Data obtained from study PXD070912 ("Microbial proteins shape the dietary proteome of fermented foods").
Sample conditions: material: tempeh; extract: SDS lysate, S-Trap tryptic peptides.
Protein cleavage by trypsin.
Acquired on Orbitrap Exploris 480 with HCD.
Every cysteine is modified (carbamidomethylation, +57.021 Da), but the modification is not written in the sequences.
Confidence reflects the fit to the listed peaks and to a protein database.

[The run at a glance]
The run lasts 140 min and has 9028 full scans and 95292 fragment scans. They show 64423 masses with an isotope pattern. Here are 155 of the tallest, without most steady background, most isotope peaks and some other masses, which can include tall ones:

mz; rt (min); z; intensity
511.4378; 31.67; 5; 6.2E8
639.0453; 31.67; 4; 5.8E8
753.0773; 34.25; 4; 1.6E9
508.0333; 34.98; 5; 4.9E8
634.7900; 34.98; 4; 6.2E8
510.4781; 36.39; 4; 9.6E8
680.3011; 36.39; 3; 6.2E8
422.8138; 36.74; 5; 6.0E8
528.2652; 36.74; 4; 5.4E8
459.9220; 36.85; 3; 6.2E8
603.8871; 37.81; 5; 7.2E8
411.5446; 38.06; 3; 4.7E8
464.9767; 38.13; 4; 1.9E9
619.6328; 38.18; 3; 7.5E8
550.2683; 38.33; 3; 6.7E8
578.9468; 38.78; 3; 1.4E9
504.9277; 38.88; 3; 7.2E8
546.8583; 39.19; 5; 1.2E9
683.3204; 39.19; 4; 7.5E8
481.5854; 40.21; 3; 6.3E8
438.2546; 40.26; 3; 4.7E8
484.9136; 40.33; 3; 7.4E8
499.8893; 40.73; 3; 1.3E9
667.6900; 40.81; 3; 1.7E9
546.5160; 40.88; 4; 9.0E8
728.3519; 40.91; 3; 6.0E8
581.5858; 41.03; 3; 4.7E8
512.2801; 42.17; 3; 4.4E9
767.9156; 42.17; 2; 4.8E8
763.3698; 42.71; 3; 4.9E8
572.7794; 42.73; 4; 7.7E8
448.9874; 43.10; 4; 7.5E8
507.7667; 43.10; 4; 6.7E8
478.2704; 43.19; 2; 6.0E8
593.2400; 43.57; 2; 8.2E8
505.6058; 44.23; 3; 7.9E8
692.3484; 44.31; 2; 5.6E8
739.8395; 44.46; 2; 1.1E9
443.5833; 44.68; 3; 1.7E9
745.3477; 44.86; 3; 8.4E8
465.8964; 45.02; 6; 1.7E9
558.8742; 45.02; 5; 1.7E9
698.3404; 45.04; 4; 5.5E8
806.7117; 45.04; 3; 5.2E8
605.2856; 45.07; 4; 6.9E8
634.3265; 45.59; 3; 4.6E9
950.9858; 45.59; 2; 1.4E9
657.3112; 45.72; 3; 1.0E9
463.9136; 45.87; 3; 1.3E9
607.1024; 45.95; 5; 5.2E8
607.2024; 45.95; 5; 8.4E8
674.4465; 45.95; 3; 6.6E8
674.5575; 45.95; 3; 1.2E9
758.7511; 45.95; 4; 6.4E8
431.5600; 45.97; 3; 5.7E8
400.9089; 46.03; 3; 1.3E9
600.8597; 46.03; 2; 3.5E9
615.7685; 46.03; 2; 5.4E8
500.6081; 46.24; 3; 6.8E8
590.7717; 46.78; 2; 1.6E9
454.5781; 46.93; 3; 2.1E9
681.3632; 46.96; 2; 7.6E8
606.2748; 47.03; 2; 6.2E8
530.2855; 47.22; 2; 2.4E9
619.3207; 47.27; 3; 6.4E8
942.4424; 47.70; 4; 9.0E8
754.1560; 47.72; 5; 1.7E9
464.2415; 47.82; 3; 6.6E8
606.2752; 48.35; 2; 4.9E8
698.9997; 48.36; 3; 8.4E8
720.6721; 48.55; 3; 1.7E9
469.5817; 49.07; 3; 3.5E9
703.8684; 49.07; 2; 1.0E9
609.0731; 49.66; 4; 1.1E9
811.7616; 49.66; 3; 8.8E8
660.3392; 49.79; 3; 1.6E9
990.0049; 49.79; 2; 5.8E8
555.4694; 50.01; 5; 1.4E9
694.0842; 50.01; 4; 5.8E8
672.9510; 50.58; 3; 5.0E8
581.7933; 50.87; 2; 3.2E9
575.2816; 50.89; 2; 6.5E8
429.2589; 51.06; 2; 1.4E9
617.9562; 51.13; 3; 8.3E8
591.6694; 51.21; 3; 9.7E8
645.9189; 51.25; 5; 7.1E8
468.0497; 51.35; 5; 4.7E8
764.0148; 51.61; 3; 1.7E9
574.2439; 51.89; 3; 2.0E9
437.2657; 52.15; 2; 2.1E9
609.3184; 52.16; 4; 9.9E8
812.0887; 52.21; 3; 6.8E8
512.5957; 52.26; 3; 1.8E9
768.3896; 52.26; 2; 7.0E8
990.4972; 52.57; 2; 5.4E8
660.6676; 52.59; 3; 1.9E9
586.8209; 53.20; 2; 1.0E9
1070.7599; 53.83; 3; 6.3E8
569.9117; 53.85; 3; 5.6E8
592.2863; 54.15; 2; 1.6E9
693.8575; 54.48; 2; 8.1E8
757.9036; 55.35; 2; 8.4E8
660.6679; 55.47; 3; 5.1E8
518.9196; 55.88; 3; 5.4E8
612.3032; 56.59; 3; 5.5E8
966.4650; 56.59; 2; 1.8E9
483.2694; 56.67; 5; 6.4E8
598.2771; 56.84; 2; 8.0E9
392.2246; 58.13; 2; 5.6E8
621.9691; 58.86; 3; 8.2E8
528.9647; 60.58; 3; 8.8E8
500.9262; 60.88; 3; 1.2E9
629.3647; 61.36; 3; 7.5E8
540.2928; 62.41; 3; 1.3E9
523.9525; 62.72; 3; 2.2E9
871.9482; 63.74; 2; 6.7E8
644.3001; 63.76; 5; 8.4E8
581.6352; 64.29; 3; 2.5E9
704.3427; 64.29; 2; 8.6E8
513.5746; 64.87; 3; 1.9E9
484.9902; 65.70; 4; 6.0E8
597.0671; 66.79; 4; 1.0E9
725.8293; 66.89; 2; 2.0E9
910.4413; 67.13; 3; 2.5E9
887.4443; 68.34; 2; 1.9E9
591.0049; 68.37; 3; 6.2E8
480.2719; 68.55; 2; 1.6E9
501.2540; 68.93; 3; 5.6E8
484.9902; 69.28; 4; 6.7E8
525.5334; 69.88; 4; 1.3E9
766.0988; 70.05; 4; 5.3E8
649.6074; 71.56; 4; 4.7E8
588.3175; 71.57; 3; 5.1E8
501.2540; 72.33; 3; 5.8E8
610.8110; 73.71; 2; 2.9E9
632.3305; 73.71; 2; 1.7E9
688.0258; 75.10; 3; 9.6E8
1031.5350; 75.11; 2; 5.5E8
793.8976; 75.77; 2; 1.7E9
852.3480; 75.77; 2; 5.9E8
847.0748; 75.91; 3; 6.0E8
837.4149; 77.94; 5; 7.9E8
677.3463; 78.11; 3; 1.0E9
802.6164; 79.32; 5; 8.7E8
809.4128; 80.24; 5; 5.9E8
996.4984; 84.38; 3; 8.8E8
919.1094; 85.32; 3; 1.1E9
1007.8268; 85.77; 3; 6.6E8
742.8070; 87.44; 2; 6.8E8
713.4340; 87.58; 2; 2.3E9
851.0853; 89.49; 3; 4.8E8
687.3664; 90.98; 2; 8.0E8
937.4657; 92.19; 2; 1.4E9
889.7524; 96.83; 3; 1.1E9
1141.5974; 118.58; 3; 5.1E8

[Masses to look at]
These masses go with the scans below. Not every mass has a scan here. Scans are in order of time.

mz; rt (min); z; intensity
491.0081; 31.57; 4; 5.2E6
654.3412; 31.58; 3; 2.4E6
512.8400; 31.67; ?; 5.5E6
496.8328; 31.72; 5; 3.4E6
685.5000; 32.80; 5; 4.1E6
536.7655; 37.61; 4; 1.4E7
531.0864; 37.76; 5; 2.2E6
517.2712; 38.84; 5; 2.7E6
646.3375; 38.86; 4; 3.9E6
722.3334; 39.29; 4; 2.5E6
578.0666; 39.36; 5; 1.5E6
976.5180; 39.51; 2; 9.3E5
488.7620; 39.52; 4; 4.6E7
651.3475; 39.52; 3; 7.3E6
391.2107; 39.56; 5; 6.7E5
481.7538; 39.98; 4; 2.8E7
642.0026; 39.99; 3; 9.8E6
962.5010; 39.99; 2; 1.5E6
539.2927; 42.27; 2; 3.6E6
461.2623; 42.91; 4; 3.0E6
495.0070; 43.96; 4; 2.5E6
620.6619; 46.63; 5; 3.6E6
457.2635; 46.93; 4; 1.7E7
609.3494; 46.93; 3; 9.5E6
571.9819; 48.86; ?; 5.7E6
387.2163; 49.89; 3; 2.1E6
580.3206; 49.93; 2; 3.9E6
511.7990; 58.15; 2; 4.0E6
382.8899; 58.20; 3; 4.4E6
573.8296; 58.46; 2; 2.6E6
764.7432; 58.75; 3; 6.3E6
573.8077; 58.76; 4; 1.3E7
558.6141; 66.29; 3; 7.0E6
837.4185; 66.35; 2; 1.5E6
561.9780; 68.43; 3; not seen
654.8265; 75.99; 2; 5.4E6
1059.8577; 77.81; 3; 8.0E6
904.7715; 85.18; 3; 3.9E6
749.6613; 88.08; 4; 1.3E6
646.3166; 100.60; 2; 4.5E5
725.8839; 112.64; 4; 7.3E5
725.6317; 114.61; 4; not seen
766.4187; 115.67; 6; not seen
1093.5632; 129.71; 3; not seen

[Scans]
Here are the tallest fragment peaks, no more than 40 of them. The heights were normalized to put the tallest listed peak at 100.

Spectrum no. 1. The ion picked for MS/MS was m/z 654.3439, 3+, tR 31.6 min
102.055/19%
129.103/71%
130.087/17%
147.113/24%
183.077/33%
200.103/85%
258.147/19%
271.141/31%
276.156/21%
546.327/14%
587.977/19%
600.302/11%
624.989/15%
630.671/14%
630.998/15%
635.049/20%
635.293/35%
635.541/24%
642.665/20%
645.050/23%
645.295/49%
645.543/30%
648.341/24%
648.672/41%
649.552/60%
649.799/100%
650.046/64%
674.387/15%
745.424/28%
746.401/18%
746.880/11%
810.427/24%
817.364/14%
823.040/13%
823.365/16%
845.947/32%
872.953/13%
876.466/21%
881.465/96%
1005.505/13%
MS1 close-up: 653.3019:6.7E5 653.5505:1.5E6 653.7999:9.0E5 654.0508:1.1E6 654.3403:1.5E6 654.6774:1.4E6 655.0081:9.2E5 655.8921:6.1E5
Annotation: 147.11 is y1 | 276.16 is y2 | 546.33 is y5 | 674.39 is y6 | 745.42 is y7 | 876.47 is y8 | 1005.51 is y9 | 810.43 is y14²⁺ | 845.95 is y15²⁺ | 881.47 is y16²⁺ | 587.98 is y16³⁺ | 200.10 is b2 | 271.14 is b3 | 129.10 is y1-H2O | 130.09 is y1-NH3 | 258.15 is y2-H2O | 872.95 is y16-NH3²⁺ | 183.08 is b2-NH3 | 648.34 is precursor-H2O³⁺ | 648.67 is precursor-NH3³⁺ | 102.06 is Imm-E
Best hit: AQAAKEKTQEMAQAAKEK 0.99

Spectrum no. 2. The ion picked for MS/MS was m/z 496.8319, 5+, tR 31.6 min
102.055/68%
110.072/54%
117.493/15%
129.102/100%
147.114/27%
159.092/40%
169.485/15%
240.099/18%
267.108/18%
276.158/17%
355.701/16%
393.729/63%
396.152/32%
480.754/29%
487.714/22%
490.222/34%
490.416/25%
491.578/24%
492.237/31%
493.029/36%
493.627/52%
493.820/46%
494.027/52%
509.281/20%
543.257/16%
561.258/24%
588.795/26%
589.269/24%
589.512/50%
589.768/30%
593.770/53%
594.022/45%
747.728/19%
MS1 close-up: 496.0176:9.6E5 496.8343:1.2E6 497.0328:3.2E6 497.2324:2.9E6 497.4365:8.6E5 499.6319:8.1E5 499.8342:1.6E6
Annotation: none
Best hit: no reliable match

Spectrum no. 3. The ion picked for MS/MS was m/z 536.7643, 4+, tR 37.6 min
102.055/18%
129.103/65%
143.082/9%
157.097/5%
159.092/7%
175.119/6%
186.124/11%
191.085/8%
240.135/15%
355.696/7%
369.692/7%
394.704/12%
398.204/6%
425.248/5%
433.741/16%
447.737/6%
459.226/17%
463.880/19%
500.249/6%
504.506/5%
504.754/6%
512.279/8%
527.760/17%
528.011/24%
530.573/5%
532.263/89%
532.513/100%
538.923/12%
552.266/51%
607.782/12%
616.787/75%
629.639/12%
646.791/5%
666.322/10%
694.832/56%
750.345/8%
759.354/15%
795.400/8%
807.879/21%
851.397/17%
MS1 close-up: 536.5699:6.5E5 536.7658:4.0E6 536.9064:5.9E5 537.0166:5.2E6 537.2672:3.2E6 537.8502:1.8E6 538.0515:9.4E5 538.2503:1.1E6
Annotation: 175.12 is y1 | 394.70 is y6²⁺ | 459.23 is y7²⁺ | 552.27 is y8²⁺ | 616.79 is y9²⁺ | 666.32 is y10²⁺ | 694.83 is y11²⁺ | 759.35 is y12²⁺ | 807.88 is y13²⁺ | 538.92 is y13³⁺ | 851.40 is y14²⁺ | 629.64 is y16³⁺ | 504.51 is y17⁴⁺ | 607.78 is y9-H2O²⁺ | 750.35 is y12-H2O²⁺ | 240.14 is b2-H2O | 425.25 is b4-H2O | 512.28 is b5-H2O | 369.69 is b7-H2O²⁺ | 795.40 is b8-H2O | 398.20 is b8-H2O²⁺ | 447.74 is b9-H2O²⁺ | 102.06 is a1 | 532.26 is precursor-H2O⁴⁺ | 532.51 is precursor-NH3⁴⁺ | 129.10 is GV-CO internal | 157.10 is GV internal | 186.12 is KG internal | 159.09 is Imm-W | 504.75 is y17⁴⁺ M+1
Best hit: EKGKSPEGVEWEQEEARR 0.99

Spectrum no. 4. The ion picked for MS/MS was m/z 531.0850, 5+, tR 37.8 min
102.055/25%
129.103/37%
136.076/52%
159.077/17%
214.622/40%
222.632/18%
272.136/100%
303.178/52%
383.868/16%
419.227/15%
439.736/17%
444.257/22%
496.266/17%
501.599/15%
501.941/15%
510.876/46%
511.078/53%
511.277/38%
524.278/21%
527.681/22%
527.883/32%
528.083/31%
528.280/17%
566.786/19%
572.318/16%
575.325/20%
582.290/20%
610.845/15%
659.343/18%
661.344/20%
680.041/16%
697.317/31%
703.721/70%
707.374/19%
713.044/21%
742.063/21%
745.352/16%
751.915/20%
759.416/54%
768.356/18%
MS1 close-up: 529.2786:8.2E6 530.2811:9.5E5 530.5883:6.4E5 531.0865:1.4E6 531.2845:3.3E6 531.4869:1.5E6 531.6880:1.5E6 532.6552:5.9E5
Annotation: 444.26 is y4 | 222.63 is y4²⁺ | 572.32 is y6 | 575.33 is y12²⁺ | 610.85 is y13²⁺ | 751.92 is y16²⁺ | 680.04 is y21³⁺ | 703.72 is y22³⁺ | 742.06 is y23³⁺ | 214.62 is b3²⁺ | 272.14 is b4²⁺ | 383.87 is b10³⁺ | 713.04 is b21³⁺ | 102.06 is y1-H2O | 566.79 is b10-NH3²⁺ | 527.68 is precursor-NH3⁵⁺ | 527.88 is precursor-NH3⁵⁺ M+1 | 528.08 is precursor-NH3⁵⁺ M+2 | 528.28 is precursor-NH3⁵⁺ M+3
Best hit: RRDDAPRPGQPGQAPRPAGVGAPART 0.90

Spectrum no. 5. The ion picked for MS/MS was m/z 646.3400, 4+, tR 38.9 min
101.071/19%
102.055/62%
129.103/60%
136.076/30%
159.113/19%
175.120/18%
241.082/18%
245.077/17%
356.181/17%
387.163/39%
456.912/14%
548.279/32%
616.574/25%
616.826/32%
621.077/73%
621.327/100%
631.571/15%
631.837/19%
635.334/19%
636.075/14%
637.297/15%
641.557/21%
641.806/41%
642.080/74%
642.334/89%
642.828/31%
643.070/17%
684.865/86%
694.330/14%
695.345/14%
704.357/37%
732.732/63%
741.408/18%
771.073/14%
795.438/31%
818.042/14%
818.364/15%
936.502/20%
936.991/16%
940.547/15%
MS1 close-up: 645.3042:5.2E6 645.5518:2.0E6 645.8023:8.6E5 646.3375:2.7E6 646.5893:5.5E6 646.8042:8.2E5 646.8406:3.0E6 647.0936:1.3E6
Annotation: 795.44 is y17²⁺ | 936.50 is y20²⁺ | 732.73 is y23³⁺ | 771.07 is y24³⁺ | 387.16 is b3 | 356.18 is b6²⁺ | 548.28 is b16³⁺ | 704.36 is b22³⁺ | 102.06 is y1-H2O | 694.33 is b6-NH3 | 642.08 is precursor-NH3⁴⁺ | 101.07 is Imm-Q | 642.33 is precursor-NH3⁴⁺ M+1
Best hit: RDDAPRPGQPGGQGPRPAGTAAPVRT 0.90

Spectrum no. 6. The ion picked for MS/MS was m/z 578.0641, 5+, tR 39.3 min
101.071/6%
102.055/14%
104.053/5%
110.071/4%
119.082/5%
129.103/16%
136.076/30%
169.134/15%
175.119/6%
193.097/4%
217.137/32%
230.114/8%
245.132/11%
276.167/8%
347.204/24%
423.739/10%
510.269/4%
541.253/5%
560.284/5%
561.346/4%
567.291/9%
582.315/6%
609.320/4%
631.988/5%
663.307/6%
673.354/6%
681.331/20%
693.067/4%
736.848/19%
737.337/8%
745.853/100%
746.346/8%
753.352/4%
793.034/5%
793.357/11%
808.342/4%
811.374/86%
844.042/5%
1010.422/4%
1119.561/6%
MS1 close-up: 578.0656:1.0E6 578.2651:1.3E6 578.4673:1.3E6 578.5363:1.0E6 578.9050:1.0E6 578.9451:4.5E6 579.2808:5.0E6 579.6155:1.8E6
Annotation: 175.12 is y1 | 276.17 is y2 | 347.20 is y3 | 510.27 is y4 | 567.29 is y5 | 753.35 is y7 | 808.34 is y15²⁺ | 230.11 is b2 | 101.07 is Imm-Q | 102.06 is Imm-E | 104.05 is Imm-M | 110.07 is Imm-H | 136.08 is Imm-Y
Best hit: TQKPSTEENKQGDTMSHSFGEGYATR 0.90

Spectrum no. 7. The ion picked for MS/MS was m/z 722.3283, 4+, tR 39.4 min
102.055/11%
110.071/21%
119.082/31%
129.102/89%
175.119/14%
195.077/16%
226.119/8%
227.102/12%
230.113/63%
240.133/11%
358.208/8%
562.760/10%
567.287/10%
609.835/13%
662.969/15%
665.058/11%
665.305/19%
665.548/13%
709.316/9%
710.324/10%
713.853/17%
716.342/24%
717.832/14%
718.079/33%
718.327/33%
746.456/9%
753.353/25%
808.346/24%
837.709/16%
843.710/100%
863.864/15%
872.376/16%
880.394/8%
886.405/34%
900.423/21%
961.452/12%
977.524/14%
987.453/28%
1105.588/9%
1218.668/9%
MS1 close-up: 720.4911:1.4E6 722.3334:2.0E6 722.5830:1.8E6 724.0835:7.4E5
The same neutral mass as scan 6, at another charge and at about the same time. Shared peaks include scan 6's b2, y1, y5, y7 and y15²⁺.
Annotation: 175.12 is y1 | 567.29 is y5 | 753.35 is y7 | 900.42 is y8 | 987.45 is y9 | 562.76 is y10²⁺ | 808.35 is y15²⁺ | 872.38 is y16²⁺ | 843.71 is y23³⁺ | 886.41 is y24³⁺ | 665.06 is y24⁴⁺ | 230.11 is b2 | 358.21 is b3 | 662.97 is b18³⁺ | 863.86 is y16-NH3²⁺ | 717.83 is precursor-H2O⁴⁺ | 718.08 is precursor-NH3⁴⁺ | 102.06 is Imm-E | 110.07 is Imm-H | 665.31 is y24⁴⁺ M+1 | 718.33 is precursor-NH3⁴⁺ M+1
Best hit: TQKPSTEENKQGDTMSHSFGEGYATR 0.90

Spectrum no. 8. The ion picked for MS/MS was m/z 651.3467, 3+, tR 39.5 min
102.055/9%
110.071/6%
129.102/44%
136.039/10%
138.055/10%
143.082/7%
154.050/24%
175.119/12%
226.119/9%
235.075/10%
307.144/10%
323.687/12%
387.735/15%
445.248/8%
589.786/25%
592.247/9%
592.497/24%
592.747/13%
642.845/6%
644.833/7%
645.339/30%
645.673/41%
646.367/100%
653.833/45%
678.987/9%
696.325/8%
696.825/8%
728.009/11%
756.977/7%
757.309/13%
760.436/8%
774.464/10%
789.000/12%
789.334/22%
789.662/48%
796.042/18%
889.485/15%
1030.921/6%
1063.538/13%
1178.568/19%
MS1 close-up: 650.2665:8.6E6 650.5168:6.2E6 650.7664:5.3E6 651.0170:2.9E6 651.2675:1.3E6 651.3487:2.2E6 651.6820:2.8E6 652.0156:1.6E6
Annotation: 175.12 is y1 | 646.37 is y5 | 323.69 is y5²⁺ | 774.46 is y6 | 387.74 is y6²⁺ | 889.49 is y7 | 445.25 is y7²⁺ | 760.44 is b7 | 1063.54 is b10 | 1178.57 is b11 | 589.79 is b11²⁺ | 653.83 is b12²⁺ | 644.83 is b12-H2O²⁺ | 645.34 is precursor-H2O³⁺ | 645.67 is precursor-NH3³⁺ | 102.06 is Imm-E
Best hit: SSSRKTISSEDKPFNLR 0.90

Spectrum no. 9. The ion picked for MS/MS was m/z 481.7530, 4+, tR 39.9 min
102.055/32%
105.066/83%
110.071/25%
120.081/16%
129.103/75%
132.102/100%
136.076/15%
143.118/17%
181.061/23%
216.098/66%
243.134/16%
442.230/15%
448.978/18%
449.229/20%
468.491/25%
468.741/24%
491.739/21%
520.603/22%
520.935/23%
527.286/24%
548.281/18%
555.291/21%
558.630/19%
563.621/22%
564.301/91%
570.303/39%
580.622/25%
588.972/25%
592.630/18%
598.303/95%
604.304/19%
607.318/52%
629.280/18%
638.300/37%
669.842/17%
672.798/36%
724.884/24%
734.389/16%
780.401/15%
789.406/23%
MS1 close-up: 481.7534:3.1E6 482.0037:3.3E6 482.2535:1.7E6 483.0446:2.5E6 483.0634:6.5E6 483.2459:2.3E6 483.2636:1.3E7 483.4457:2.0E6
Annotation: 132.10 is y1 | 491.74 is y9²⁺ | 548.28 is y10²⁺ | 669.84 is y12²⁺ | 527.29 is y14³⁺ | 570.30 is y15³⁺ | 216.10 is b2 | 555.29 is b15³⁺ | 598.30 is b16³⁺ | 243.13 is y2-H2O | 724.88 is y13-H2O²⁺ | 102.06 is Imm-E | 110.07 is Imm-H
Best hit: SQELKDKLGGQHRDAEL 0.90

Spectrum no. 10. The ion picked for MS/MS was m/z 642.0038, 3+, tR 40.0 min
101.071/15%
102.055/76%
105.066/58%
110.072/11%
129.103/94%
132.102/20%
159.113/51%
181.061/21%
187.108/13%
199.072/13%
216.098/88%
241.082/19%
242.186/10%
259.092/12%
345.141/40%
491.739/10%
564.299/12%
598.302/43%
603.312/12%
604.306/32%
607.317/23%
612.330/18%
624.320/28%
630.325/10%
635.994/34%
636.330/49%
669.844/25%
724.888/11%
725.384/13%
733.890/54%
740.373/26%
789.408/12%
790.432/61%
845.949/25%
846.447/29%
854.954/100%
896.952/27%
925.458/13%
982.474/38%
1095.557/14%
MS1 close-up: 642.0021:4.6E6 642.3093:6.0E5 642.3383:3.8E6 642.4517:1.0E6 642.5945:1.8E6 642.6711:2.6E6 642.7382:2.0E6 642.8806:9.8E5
Same neutral mass as scan 9, in a different charge state and at about the same time. The peaks in common include scan 9's b2, y1, y9²⁺ and y12²⁺.
Annotation: 132.10 is y1 | 603.31 is y5 | 740.37 is y6 | 925.46 is y8 | 982.47 is y9 | 491.74 is y9²⁺ | 1095.56 is y10 | 612.33 is y11²⁺ | 669.84 is y12²⁺ | 733.89 is y13²⁺ | 790.43 is y14²⁺ | 854.95 is y15²⁺ | 216.10 is b2 | 345.14 is b3 | 896.95 is b16²⁺ | 724.89 is y13-H2O²⁺ | 725.38 is y13-NH3²⁺ | 845.95 is y15-H2O²⁺ | 846.45 is y15-NH3²⁺ | 199.07 is b2-NH3 | 635.99 is precursor-H2O³⁺ | 636.33 is precursor-NH3³⁺ | 242.19 is LK internal | 101.07 is Imm-Q | 102.06 is Imm-E | 110.07 is Imm-H
Best hit: SQELKDKLGGQHRDAEL 0.99

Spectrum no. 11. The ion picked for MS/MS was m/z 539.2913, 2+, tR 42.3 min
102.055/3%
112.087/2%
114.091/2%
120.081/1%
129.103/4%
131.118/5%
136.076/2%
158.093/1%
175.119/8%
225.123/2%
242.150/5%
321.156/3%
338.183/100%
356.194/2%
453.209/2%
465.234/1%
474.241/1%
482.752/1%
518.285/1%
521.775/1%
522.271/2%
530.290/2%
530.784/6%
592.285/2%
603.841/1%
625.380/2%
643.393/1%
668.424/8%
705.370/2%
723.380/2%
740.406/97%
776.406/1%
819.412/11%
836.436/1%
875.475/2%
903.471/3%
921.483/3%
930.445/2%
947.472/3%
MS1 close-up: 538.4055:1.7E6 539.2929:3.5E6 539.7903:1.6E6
Annotation: 175.12 is y1 | 338.18 is y2 | 453.21 is y3 | 836.44 is y6 | 482.75 is y7²⁺ | 242.15 is b2 | 356.19 is b3 | 625.38 is b5 | 740.41 is b6 | 903.47 is b7 | 158.09 is y1-NH3 | 321.16 is y2-NH3 | 592.29 is y4-NH3 | 705.37 is y5-NH3 | 819.41 is y6-NH3 | 947.47 is y7-NH3 | 474.24 is y7-NH3²⁺ | 225.12 is b2-NH3 | 723.38 is b6-NH3 | 875.48 is a7 | 530.29 is precursor-H2O²⁺ | 530.78 is precursor-NH3²⁺ | 112.09 is Imm-R-NH3 | 136.08 is Imm-Y
Best hit: LQNLRDYR 0.99

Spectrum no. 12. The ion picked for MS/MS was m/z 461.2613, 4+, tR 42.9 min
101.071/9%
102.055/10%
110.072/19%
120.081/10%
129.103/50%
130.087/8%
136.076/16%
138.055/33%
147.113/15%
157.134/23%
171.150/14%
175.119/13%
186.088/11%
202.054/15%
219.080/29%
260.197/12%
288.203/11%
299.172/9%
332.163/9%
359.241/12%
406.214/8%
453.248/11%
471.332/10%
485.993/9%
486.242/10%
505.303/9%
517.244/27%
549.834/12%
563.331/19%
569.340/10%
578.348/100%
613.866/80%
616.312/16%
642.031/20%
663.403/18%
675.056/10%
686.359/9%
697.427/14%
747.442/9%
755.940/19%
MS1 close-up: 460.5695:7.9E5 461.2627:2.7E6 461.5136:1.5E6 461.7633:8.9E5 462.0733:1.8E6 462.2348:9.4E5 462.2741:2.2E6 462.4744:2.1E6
Annotation: 147.11 is y1 | 260.20 is y2 | 549.83 is y10²⁺ | 578.35 is y11²⁺ | 613.87 is y12²⁺ | 663.40 is y13²⁺ | 755.94 is y15²⁺ | 219.08 is b2 | 332.16 is b3 | 517.24 is b5 | 616.31 is b6 | 129.10 is y1-H2O | 130.09 is y1-NH3 | 569.34 is y11-H2O²⁺ | 453.25 is b5-CH4SO | 186.09 is GQ internal | 299.17 is IGQ internal | 101.07 is Imm-Q | 102.06 is Imm-E
Best hit: AM(ox)IGQVAGGGRTEKPLLK 0.90

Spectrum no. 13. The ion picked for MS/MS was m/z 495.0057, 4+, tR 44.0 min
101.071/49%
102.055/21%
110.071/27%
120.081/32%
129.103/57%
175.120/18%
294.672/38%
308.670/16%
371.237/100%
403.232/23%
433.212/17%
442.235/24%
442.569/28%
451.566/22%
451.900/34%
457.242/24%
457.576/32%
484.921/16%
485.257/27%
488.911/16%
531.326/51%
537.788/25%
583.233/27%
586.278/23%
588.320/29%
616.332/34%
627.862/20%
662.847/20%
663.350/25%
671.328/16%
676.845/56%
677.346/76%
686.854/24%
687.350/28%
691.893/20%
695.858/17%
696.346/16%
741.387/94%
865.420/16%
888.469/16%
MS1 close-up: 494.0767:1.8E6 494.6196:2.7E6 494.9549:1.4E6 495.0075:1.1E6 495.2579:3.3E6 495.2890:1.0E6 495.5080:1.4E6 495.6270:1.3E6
Annotation: 888.47 is y8 | 537.79 is y10²⁺ | 588.32 is y11²⁺ | 695.86 is y13²⁺ | 129.10 is y1-H2O | 686.85 is y13-H2O²⁺ | 687.35 is y13-NH3²⁺ | 102.06 is a1 | 110.07 is Imm-H
Best hit: EGSSIINTTSVNAYKGHAK 0.60 / another sequence or form 0.40

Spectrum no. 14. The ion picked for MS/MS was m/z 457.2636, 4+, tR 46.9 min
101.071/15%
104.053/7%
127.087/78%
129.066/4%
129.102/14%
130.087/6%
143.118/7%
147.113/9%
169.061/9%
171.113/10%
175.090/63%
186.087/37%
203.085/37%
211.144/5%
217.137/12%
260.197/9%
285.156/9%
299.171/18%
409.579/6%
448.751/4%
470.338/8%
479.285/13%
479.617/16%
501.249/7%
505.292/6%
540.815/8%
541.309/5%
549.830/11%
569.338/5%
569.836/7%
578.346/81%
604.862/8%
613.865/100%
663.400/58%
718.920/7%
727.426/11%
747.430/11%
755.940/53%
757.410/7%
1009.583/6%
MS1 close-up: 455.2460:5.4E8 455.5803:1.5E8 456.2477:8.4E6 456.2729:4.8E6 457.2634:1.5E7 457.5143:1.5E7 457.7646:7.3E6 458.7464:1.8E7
Compared with scan 12, the neutral mass is about 15.99 Da lighter. Recurring here: that scan's y1, y2, y10²⁺, y11²⁺, y12²⁺, y13²⁺ and y15²⁺. Moved by the same mass: that scan's b2 to 203.09, b5 to 501.25.
Annotation: 147.11 is y1 | 260.20 is y2 | 470.34 is y4 | 549.83 is y10²⁺ | 578.35 is y11²⁺ | 613.87 is y12²⁺ | 409.58 is y12³⁺ | 663.40 is y13²⁺ | 727.43 is y14²⁺ | 755.94 is y15²⁺ | 203.09 is b2 | 501.25 is b5 | 129.10 is y1-H2O | 130.09 is y1-NH3 | 569.34 is y11-H2O²⁺ | 569.84 is y11-NH3²⁺ | 604.86 is y12-H2O²⁺ | 718.92 is y14-NH3²⁺ | 747.43 is y15-NH3²⁺ | 175.09 is a2 | 129.07 is AG internal | 143.12 is IG-CO internal | 171.11 is IG internal | 186.09 is GQ internal | 211.14 is PL internal | 285.16 is GQV internal | 299.17 is IGQ internal | 101.07 is Imm-Q | 104.05 is Imm-M
Best hit: AMIGQVAGGGRTEKPLLK 0.99

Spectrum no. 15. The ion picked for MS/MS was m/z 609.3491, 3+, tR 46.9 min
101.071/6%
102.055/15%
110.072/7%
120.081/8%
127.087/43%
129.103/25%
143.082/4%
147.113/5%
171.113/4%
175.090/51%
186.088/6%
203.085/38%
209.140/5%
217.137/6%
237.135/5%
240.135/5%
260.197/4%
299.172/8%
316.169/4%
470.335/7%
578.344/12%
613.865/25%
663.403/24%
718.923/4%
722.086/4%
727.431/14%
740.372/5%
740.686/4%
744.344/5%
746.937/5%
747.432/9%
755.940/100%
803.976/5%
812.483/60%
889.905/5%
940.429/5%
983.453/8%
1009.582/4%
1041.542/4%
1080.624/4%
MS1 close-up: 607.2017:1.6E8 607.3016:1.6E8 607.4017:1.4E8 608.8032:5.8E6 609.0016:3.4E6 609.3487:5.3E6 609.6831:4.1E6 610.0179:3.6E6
Same neutral mass as scan 14, in a different charge state and at about the same time. Shared peaks include that scan's y1, y2, y4, y11²⁺, y12²⁺, y13²⁺, y14²⁺ and y15²⁺.
Annotation: 147.11 is y1 | 260.20 is y2 | 470.34 is y4 | 578.34 is y11²⁺ | 613.87 is y12²⁺ | 663.40 is y13²⁺ | 727.43 is y14²⁺ | 755.94 is y15²⁺ | 812.48 is y16²⁺ | 203.09 is b2 | 316.17 is b3 | 129.10 is y1-H2O | 718.92 is y14-NH3²⁺ | 746.94 is y15-H2O²⁺ | 747.43 is y15-NH3²⁺ | 803.98 is y16-NH3²⁺ | 175.09 is a2 | 171.11 is IG internal | 186.09 is GQ internal | 299.17 is IGQ internal | 101.07 is Imm-Q | 102.06 is Imm-E
Best hit: AMIGQVAGGGRTEKPLLK 0.99

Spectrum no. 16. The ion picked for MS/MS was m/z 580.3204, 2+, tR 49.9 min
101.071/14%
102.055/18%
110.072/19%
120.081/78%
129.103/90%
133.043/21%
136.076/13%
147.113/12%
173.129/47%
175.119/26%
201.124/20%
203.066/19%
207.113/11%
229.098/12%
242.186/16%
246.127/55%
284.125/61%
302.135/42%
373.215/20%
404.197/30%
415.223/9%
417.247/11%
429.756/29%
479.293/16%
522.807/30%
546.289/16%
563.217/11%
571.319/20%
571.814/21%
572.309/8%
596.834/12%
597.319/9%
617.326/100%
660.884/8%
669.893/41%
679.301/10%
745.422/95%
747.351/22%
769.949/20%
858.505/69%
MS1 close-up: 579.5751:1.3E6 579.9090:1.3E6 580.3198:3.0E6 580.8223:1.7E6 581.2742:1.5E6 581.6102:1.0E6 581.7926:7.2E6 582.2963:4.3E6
Annotation: 175.12 is y1 | 417.25 is y3 | 546.29 is y4 | 617.33 is y5 | 745.42 is y6 | 373.22 is y6²⁺ | 858.51 is y7 | 429.76 is y7²⁺ | 479.29 is y8²⁺ | 522.81 is y9²⁺ | 203.07 is b2 | 302.14 is b3 | 415.22 is b4 | 284.13 is b3-H2O | 597.32 is b6-NH3 | 571.32 is precursor-H2O²⁺ | 242.19 is LK internal | 102.06 is Imm-E
Best hit: DSVLKAELER 0.99

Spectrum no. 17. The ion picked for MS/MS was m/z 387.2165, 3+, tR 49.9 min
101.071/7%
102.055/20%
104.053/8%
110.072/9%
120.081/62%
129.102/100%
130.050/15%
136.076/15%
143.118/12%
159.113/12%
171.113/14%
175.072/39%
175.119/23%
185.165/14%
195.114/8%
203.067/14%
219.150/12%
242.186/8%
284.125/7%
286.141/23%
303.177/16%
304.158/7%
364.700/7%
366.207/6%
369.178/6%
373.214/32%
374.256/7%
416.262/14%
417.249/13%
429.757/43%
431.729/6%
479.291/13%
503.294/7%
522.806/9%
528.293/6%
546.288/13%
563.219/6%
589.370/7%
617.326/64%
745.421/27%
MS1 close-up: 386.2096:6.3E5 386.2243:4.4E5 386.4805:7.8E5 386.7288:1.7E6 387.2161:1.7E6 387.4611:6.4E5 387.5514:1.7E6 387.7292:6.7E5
The same neutral mass as scan 16, in a different charge state and at about the same time. Shared peaks include that scan's y3, y4, y5, y6, y6²⁺, y7²⁺, y8²⁺ and y9²⁺.
Annotation: 175.12 is y1 | 304.16 is y2 | 417.25 is y3 | 546.29 is y4 | 617.33 is y5 | 745.42 is y6 | 373.21 is y6²⁺ | 429.76 is y7²⁺ | 479.29 is y8²⁺ | 522.81 is y9²⁺ | 203.07 is b2 | 364.70 is y6-NH3²⁺ | 284.13 is b3-H2O | 175.07 is a2 | 242.19 is LK internal | 102.06 is Imm-E
Best hit: DSVLKAELER 0.99

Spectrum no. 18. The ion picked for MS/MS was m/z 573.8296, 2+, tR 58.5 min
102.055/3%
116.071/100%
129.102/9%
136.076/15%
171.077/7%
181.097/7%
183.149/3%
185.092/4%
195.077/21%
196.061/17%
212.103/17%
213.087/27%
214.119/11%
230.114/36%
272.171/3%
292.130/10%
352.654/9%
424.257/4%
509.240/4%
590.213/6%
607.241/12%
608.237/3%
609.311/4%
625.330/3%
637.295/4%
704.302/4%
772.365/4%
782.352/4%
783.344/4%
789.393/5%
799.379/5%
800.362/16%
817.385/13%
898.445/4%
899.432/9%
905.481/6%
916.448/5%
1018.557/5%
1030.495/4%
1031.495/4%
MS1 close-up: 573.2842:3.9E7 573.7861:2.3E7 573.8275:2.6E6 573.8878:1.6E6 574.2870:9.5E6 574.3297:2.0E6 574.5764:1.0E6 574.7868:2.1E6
Annotation: 272.17 is y2 | 905.48 is y7 | 1018.56 is y8 | 102.06 is Imm-E | 136.08 is Imm-Y
Best hit: KLDEYLLPR 0.90
Probable second peptide in the scan: YQGNSGPLVNP, 2+, precursor 573.28. Ions: 116.07 is y1 | 230.11 is y2 | 292.13 is b2 | 704.30 is b7 | 817.39 is b8 | 916.45 is b9 | 1030.50 is b10

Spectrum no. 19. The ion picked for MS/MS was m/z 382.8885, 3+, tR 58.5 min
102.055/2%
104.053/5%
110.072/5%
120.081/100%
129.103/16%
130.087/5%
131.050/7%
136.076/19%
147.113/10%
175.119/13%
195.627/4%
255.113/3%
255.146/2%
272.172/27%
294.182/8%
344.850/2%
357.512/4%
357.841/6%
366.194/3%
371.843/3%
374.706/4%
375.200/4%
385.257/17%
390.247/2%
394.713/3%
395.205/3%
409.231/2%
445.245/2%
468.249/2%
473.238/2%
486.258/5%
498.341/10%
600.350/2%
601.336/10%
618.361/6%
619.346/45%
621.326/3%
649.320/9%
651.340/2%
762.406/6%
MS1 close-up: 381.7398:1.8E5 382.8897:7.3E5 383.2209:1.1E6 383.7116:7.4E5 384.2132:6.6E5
Annotation: 175.12 is y1 | 272.17 is y2 | 385.26 is y3 | 498.34 is y4 | 486.26 is b4 | 649.32 is b5 | 762.41 is b6 | 255.15 is y2-NH3 | 468.25 is b4-H2O | 621.33 is a5 | 102.06 is Imm-E | 136.08 is Imm-Y
Best hit: KLDEYLLPR 0.99

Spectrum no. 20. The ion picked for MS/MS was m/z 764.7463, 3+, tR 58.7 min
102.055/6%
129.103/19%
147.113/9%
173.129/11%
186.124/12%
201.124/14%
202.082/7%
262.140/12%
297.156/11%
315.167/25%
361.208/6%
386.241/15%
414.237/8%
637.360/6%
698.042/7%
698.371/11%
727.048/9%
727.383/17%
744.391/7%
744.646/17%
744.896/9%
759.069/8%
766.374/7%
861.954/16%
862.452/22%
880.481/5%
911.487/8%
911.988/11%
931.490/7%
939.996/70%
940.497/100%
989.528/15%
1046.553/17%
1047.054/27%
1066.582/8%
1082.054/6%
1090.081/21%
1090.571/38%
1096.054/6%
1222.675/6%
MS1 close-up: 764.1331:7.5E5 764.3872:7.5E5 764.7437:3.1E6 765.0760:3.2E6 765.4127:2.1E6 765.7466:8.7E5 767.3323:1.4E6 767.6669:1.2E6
Annotation: 147.11 is y1 | 262.14 is y2 | 361.21 is y3 | 637.36 is y5 | 880.48 is y7 | 1066.58 is y9 | 1222.68 is y11 | 861.95 is y15²⁺ | 911.49 is y16²⁺ | 940.00 is y17²⁺ | 989.53 is y18²⁺ | 1046.55 is y19²⁺ | 698.04 is y19³⁺ | 1090.08 is y20²⁺ | 727.05 is y20³⁺ | 201.12 is b2 | 315.17 is b3 | 414.24 is b4 | 129.10 is y1-H2O | 931.49 is y17-NH3²⁺ | 297.16 is b3-H2O | 698.37 is b14-NH3²⁺ | 173.13 is a2 | 386.24 is a4 | 759.07 is precursor-NH3³⁺ | 186.12 is KG internal | 202.08 is SN internal | 102.06 is Imm-E | 727.38 is y20³⁺ M+1 | 862.45 is y15²⁺ M+1 | 911.99 is y16²⁺ M+1 | 940.50 is y17²⁺ M+1 | 1047.05 is y19²⁺ M+1
Best hit: ISNVGVEQDKGVSVKDYLVDK 0.99

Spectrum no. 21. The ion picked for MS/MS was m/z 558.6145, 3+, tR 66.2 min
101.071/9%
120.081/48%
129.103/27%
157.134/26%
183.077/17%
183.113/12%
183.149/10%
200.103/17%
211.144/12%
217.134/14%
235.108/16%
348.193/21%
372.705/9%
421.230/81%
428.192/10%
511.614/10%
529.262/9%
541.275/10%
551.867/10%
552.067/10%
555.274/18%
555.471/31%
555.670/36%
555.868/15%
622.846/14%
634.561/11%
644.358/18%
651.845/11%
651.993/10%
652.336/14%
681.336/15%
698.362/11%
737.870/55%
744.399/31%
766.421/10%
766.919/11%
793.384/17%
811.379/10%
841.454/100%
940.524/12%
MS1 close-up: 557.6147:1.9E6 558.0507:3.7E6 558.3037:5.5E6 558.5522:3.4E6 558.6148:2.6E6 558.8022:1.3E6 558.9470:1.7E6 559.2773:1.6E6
Annotation: 651.85 is y11²⁺ | 737.87 is y13²⁺ | 200.10 is b2 | 129.10 is y1-H2O | 940.52 is y7-H2O | 793.38 is y14-NH3²⁺ | 183.08 is b2-NH3 | 101.07 is Imm-Q
Best hit: AQGDADSALDRLWQK 0.60 / another sequence or form 0.40

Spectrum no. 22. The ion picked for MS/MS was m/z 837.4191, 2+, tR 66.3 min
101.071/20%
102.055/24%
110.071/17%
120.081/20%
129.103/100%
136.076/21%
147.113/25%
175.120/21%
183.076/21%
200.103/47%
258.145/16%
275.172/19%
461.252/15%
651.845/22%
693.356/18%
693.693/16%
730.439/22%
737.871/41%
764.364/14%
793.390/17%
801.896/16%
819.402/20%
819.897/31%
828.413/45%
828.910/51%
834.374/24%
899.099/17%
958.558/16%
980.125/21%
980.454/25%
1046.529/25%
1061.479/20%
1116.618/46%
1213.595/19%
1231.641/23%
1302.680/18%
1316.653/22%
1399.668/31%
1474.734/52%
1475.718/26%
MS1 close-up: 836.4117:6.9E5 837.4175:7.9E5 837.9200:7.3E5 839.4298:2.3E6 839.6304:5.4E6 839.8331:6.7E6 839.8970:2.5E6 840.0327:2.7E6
Annotation: 147.11 is y1 | 275.17 is y2 | 461.25 is y3 | 730.44 is y5 | 958.56 is y7 | 1116.62 is y9 | 1231.64 is y10 | 1302.68 is y11 | 651.85 is y11²⁺ | 1474.73 is y13 | 737.87 is y13²⁺ | 801.90 is y14²⁺ | 200.10 is b2 | 1213.60 is b12 | 1399.67 is b13 | 764.36 is b14²⁺ | 129.10 is y1-H2O | 258.15 is y2-NH3 | 793.39 is y14-NH3²⁺ | 183.08 is b2-NH3 | 828.41 is precursor-H2O²⁺ | 828.91 is precursor-NH3²⁺ | 101.07 is Imm-Q
Best hit: AQGDADSALDRLWQK 0.99

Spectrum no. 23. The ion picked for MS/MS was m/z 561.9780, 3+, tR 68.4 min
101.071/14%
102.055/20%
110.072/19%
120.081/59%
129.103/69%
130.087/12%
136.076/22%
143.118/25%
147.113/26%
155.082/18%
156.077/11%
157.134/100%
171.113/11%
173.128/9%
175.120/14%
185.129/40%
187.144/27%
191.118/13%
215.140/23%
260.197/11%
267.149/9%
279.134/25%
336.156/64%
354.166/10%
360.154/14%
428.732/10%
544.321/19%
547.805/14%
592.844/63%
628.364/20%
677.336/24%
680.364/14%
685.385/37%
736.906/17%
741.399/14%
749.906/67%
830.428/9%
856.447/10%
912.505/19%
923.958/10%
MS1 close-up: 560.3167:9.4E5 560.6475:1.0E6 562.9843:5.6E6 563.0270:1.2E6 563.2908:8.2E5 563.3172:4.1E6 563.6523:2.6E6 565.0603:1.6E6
Annotation: 147.11 is y1 | 260.20 is y2 | 544.32 is y10²⁺ | 592.84 is y11²⁺ | 628.36 is y12²⁺ | 685.39 is y13²⁺ | 749.91 is y14²⁺ | 185.13 is b2 | 129.10 is y1-H2O | 130.09 is y1-NH3 | 741.40 is y14-NH3²⁺ | 157.13 is a2 | 143.12 is IG-CO internal | 171.11 is IG internal | 102.06 is Imm-E | 120.08 is Imm-F
Best hit: ALENAPPARDFIGALK selected as M+1 0.90

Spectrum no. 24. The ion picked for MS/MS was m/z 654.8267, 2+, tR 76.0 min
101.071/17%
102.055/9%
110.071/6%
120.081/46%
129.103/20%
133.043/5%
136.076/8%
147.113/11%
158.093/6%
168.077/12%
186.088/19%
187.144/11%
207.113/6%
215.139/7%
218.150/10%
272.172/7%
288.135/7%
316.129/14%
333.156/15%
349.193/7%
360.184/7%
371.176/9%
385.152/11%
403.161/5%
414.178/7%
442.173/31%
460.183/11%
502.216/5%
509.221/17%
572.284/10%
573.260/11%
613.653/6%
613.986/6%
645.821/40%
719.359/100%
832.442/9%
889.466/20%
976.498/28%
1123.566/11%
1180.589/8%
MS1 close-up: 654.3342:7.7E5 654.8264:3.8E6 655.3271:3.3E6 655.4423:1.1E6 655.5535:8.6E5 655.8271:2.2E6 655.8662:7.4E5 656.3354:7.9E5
Annotation: 147.11 is y1 | 218.15 is y2 | 349.19 is y3 | 509.22 is y4 | 719.36 is y6 | 360.18 is y6²⁺ | 832.44 is y7 | 889.47 is y8 | 976.50 is y9 | 1123.57 is y10 | 1180.59 is y11 | 186.09 is b2 | 333.16 is b3 | 129.10 is y1-H2O | 168.08 is b2-H2O | 316.13 is b3-NH3 | 403.16 is b4-NH3 | 460.18 is b5-NH3 | 572.28 is b6-H2O | 101.07 is a1 | 158.09 is a2 | 645.82 is precursor-H2O²⁺ | 371.18 is PIC internal | 502.22 is PICM internal | 120.08 is Imm-F | 133.04 is Imm-C(cam)
Best hit: QGFSGLPICMAK 0.99

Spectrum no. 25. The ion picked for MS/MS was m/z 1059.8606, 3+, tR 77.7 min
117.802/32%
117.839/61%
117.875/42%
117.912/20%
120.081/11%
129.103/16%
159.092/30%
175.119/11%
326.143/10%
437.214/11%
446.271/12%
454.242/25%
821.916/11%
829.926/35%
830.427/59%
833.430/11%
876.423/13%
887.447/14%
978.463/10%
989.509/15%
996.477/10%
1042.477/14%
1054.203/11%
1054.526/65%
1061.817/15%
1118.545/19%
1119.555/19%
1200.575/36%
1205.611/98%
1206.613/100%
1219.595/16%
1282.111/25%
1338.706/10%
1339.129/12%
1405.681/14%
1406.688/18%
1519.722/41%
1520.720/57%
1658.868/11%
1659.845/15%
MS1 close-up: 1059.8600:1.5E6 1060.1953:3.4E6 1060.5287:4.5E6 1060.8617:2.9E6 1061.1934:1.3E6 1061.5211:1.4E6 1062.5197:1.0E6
Annotation: 175.12 is y1 | 446.27 is y4 | 833.43 is y8 | 1205.61 is y11 | 829.93 is y15²⁺ | 876.42 is b8 | 989.51 is b9 | 1118.55 is b10 | 1219.60 is b11 | 1405.68 is b12 | 1519.72 is b13 | 978.46 is b17-NH3²⁺ | 326.14 is NPN internal | 454.24 is PNNK internal | 120.08 is Imm-F | 159.09 is Imm-W | 830.43 is y15²⁺ M+1 | 1119.56 is b10 M+1 | 1206.61 is y11 M+1 | 1406.69 is b12 M+1 | 1520.72 is b13 M+1
Best hit: RIESEGGFIETWNPNNKPFQCAGVALSR 0.90

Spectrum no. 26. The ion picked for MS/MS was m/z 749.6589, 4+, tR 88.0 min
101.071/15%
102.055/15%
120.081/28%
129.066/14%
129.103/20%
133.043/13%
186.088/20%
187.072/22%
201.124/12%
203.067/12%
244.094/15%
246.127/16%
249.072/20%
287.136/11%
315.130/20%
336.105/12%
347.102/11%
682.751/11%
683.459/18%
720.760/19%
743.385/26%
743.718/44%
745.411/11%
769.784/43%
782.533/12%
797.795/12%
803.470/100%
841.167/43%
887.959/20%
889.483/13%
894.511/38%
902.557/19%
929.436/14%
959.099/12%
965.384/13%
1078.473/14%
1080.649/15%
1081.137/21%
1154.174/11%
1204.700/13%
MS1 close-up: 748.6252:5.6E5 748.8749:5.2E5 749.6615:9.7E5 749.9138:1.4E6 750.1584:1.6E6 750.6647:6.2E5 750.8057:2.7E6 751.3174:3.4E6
Annotation: 683.46 is y6 | 782.53 is y7 | 902.56 is y17²⁺ | 959.10 is y18²⁺ | 1080.65 is y20²⁺ | 720.76 is y20³⁺ | 1154.17 is y21²⁺ | 769.78 is y21³⁺ | 1204.70 is y22²⁺ | 803.47 is y22³⁺ | 841.17 is y23³⁺ | 894.51 is y24³⁺ | 129.07 is b2 | 186.09 is b3 | 315.13 is b4 | 129.10 is y1-H2O | 101.07 is a2 | 287.14 is a4 | 745.41 is precursor-NH3⁴⁺ | 187.07 is GE internal | 201.12 is TV internal | 244.09 is DQ internal | 347.10 is GEC internal | 102.06 is Imm-E | 120.08 is Imm-F | 133.04 is Imm-C(cam)
Best hit: AGGECLTFDQLALRAPLGQNTVLLRGPK 0.90

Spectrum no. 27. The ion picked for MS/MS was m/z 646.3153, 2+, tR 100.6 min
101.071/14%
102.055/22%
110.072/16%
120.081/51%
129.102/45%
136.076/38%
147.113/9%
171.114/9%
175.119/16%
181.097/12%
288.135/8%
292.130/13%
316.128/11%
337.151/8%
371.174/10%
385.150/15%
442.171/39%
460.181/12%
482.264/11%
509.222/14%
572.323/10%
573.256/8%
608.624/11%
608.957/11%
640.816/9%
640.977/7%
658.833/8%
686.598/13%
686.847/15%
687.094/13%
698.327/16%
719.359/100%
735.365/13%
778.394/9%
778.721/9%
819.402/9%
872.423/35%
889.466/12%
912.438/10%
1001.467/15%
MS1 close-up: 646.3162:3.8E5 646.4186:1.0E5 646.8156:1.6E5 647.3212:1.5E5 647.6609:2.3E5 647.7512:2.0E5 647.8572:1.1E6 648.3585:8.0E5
Against scan 24, this peptide measures about 17.02 Da lighter. The peaks in common include that scan's y1, y4, y6 and y8. Moved by the same mass: scan 24's b3 to 316.13.
Annotation: 147.11 is y1 | 509.22 is y4 | 719.36 is y6 | 889.47 is y8 | 316.13 is b3 | 460.18 is b5 | 129.10 is y1-H2O | 385.15 is b4-H2O | 442.17 is b5-H2O | 288.14 is a3 | 171.11 is GL internal | 292.13 is GFS internal | 371.17 is PIC internal | 573.26 is PICMA internal | 101.07 is Imm-Q | 120.08 is Imm-F
Best hit: (pyro)-QGFSGLPICMAK 0.99

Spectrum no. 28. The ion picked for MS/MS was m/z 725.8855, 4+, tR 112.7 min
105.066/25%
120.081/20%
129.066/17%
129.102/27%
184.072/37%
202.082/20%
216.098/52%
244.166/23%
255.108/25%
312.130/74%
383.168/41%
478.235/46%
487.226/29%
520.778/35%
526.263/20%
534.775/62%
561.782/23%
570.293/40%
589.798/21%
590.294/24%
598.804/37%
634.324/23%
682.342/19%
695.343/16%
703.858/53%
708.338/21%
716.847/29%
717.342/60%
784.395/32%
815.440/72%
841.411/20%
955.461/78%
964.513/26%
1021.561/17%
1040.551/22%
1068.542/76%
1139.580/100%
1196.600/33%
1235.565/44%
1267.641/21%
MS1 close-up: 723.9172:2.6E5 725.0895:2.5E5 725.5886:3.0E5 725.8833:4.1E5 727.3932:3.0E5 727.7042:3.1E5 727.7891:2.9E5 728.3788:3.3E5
Annotation: 955.46 is y8 | 478.24 is y8²⁺ | 1068.54 is y9 | 534.78 is y9²⁺ | 1196.60 is y10 | 598.80 is y10²⁺ | 590.29 is b5 | 129.10 is y1-H2O | 526.26 is y9-NH3²⁺ | 589.80 is y10-H2O²⁺
Best hit: AYVQQLESCRLKLLQLEQEVDHAK selected as M+2 0.60 / another sequence or form 0.40

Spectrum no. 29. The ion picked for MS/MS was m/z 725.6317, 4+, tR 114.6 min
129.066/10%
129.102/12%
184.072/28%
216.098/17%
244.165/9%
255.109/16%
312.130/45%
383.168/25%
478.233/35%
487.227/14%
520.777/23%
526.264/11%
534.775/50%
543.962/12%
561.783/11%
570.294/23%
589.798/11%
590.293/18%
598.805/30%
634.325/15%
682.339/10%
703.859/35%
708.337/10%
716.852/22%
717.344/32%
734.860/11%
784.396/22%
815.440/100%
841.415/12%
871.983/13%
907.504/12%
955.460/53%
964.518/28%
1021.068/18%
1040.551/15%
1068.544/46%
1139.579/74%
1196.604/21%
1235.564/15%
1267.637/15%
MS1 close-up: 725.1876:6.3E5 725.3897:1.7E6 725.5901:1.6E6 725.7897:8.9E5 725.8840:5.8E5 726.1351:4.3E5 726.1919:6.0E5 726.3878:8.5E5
Annotation: 955.46 is y8 | 478.23 is y8²⁺ | 1068.54 is y9 | 534.78 is y9²⁺ | 1196.60 is y10 | 598.81 is y10²⁺ | 129.10 is y1-H2O | 526.26 is y9-NH3²⁺ | 589.80 is y10-H2O²⁺ | 907.50 is b15-NH3²⁺
Best hit: AYVQQLESCRLKLLQLEQEVDHAK selected as M+1 0.35 / AYVQQ(deam)LESCRLKLLQLEQEVDHAK 0.10 / AYVQ(deam)QLESCRLKLLQLEQEVDHAK 0.10 / another sequence or form 0.45
A deamidated peptide is hard to tell from a heavier isotope of the unmodified one.

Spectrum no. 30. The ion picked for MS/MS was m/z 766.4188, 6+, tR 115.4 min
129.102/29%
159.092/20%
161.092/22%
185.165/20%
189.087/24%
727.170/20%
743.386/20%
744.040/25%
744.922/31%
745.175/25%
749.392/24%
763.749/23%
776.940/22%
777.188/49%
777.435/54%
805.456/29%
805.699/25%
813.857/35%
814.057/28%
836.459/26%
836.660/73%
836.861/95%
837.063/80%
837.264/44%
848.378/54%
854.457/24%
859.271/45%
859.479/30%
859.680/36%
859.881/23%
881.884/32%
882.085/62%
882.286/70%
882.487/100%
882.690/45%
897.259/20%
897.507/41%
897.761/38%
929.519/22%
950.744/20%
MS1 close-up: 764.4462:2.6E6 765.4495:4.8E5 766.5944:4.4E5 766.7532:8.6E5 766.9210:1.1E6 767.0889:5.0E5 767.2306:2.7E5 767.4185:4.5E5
Annotation: none
Best hit: not identified

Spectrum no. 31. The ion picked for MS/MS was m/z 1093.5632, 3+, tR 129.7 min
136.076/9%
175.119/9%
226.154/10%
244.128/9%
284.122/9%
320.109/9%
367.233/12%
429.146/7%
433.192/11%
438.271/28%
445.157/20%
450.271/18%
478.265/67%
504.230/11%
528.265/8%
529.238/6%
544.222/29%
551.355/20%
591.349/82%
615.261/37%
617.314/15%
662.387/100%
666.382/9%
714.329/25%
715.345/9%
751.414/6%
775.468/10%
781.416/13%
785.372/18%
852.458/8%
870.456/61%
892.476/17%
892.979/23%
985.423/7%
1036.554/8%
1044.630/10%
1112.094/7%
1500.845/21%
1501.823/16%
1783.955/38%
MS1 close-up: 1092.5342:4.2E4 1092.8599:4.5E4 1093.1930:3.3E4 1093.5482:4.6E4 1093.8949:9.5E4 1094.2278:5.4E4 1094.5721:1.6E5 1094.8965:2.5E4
Annotation: 175.12 is y1 | 1044.63 is y9 | 1500.85 is y13 | 1783.96 is y16 | 892.48 is y16²⁺ | 1112.09 is y21²⁺ | 445.16 is b4 | 544.22 is b5 | 615.26 is b6 | 714.33 is b7 | 785.37 is b8 | 284.12 is PGE internal | 892.98 is y16²⁺ M+1
Best hit: (ac)-SGEEVAVAAEAPAASIPGEPMDIMTALQLVLR 0.90

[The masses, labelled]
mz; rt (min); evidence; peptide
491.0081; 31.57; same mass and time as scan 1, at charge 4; AQAAKEKTQEMAQAAKEK
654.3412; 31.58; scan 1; AQAAKEKTQEMAQAAKEK
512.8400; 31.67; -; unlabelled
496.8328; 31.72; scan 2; unlabelled
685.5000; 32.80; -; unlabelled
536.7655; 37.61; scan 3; EKGKSPEGVEWEQEEARR
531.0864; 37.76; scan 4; RRDDAPRPGQPGQAPRPAGVGAPART
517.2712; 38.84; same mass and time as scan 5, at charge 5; RDDAPRPGQPGGQGPRPAGTAAPVRT
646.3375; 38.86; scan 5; RDDAPRPGQPGGQGPRPAGTAAPVRT
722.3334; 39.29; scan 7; TQKPSTEENKQGDTMSHSFGEGYATR
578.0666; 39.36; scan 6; TQKPSTEENKQGDTMSHSFGEGYATR
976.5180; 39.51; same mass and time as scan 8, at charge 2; SSSRKTISSEDKPFNLR
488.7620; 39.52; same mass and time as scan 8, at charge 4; SSSRKTISSEDKPFNLR
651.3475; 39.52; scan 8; SSSRKTISSEDKPFNLR
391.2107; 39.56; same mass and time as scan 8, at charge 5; SSSRKTISSEDKPFNLR
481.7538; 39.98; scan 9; SQELKDKLGGQHRDAEL
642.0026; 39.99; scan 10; SQELKDKLGGQHRDAEL
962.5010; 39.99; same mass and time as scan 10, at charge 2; SQELKDKLGGQHRDAEL
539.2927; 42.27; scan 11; LQNLRDYR
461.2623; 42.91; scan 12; AM(ox)IGQVAGGGRTEKPLLK
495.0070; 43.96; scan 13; EGSSIINTTSVNAYKGHAK (uncertain)
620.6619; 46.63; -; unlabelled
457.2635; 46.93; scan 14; AMIGQVAGGGRTEKPLLK
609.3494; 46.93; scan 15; AMIGQVAGGGRTEKPLLK
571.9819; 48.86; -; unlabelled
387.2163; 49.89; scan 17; DSVLKAELER
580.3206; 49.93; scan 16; DSVLKAELER
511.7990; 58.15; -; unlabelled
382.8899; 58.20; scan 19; KLDEYLLPR
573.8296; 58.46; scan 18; KLDEYLLPR
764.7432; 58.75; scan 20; ISNVGVEQDKGVSVKDYLVDK
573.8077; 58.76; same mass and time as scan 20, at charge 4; ISNVGVEQDKGVSVKDYLVDK
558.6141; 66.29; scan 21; AQGDADSALDRLWQK (uncertain)
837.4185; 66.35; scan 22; AQGDADSALDRLWQK
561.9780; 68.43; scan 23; ALENAPPARDFIGALK selected as M+1
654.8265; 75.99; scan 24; QGFSGLPICMAK
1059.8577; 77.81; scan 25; RIESEGGFIETWNPNNKPFQCAGVALSR
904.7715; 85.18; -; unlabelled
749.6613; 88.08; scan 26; AGGECLTFDQLALRAPLGQNTVLLRGPK
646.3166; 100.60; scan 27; (pyro)-QGFSGLPICMAK
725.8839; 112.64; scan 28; AYVQQLESCRLKLLQLEQEVDHAK selected as M+2 (uncertain)
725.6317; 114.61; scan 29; AYVQQLESCRLKLLQLEQEVDHAK selected as M+1 (only a guess)
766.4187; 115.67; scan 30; unlabelled
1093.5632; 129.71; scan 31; (ac)-SGEEVAVAAEAPAASIPGEPMDIMTALQLVLR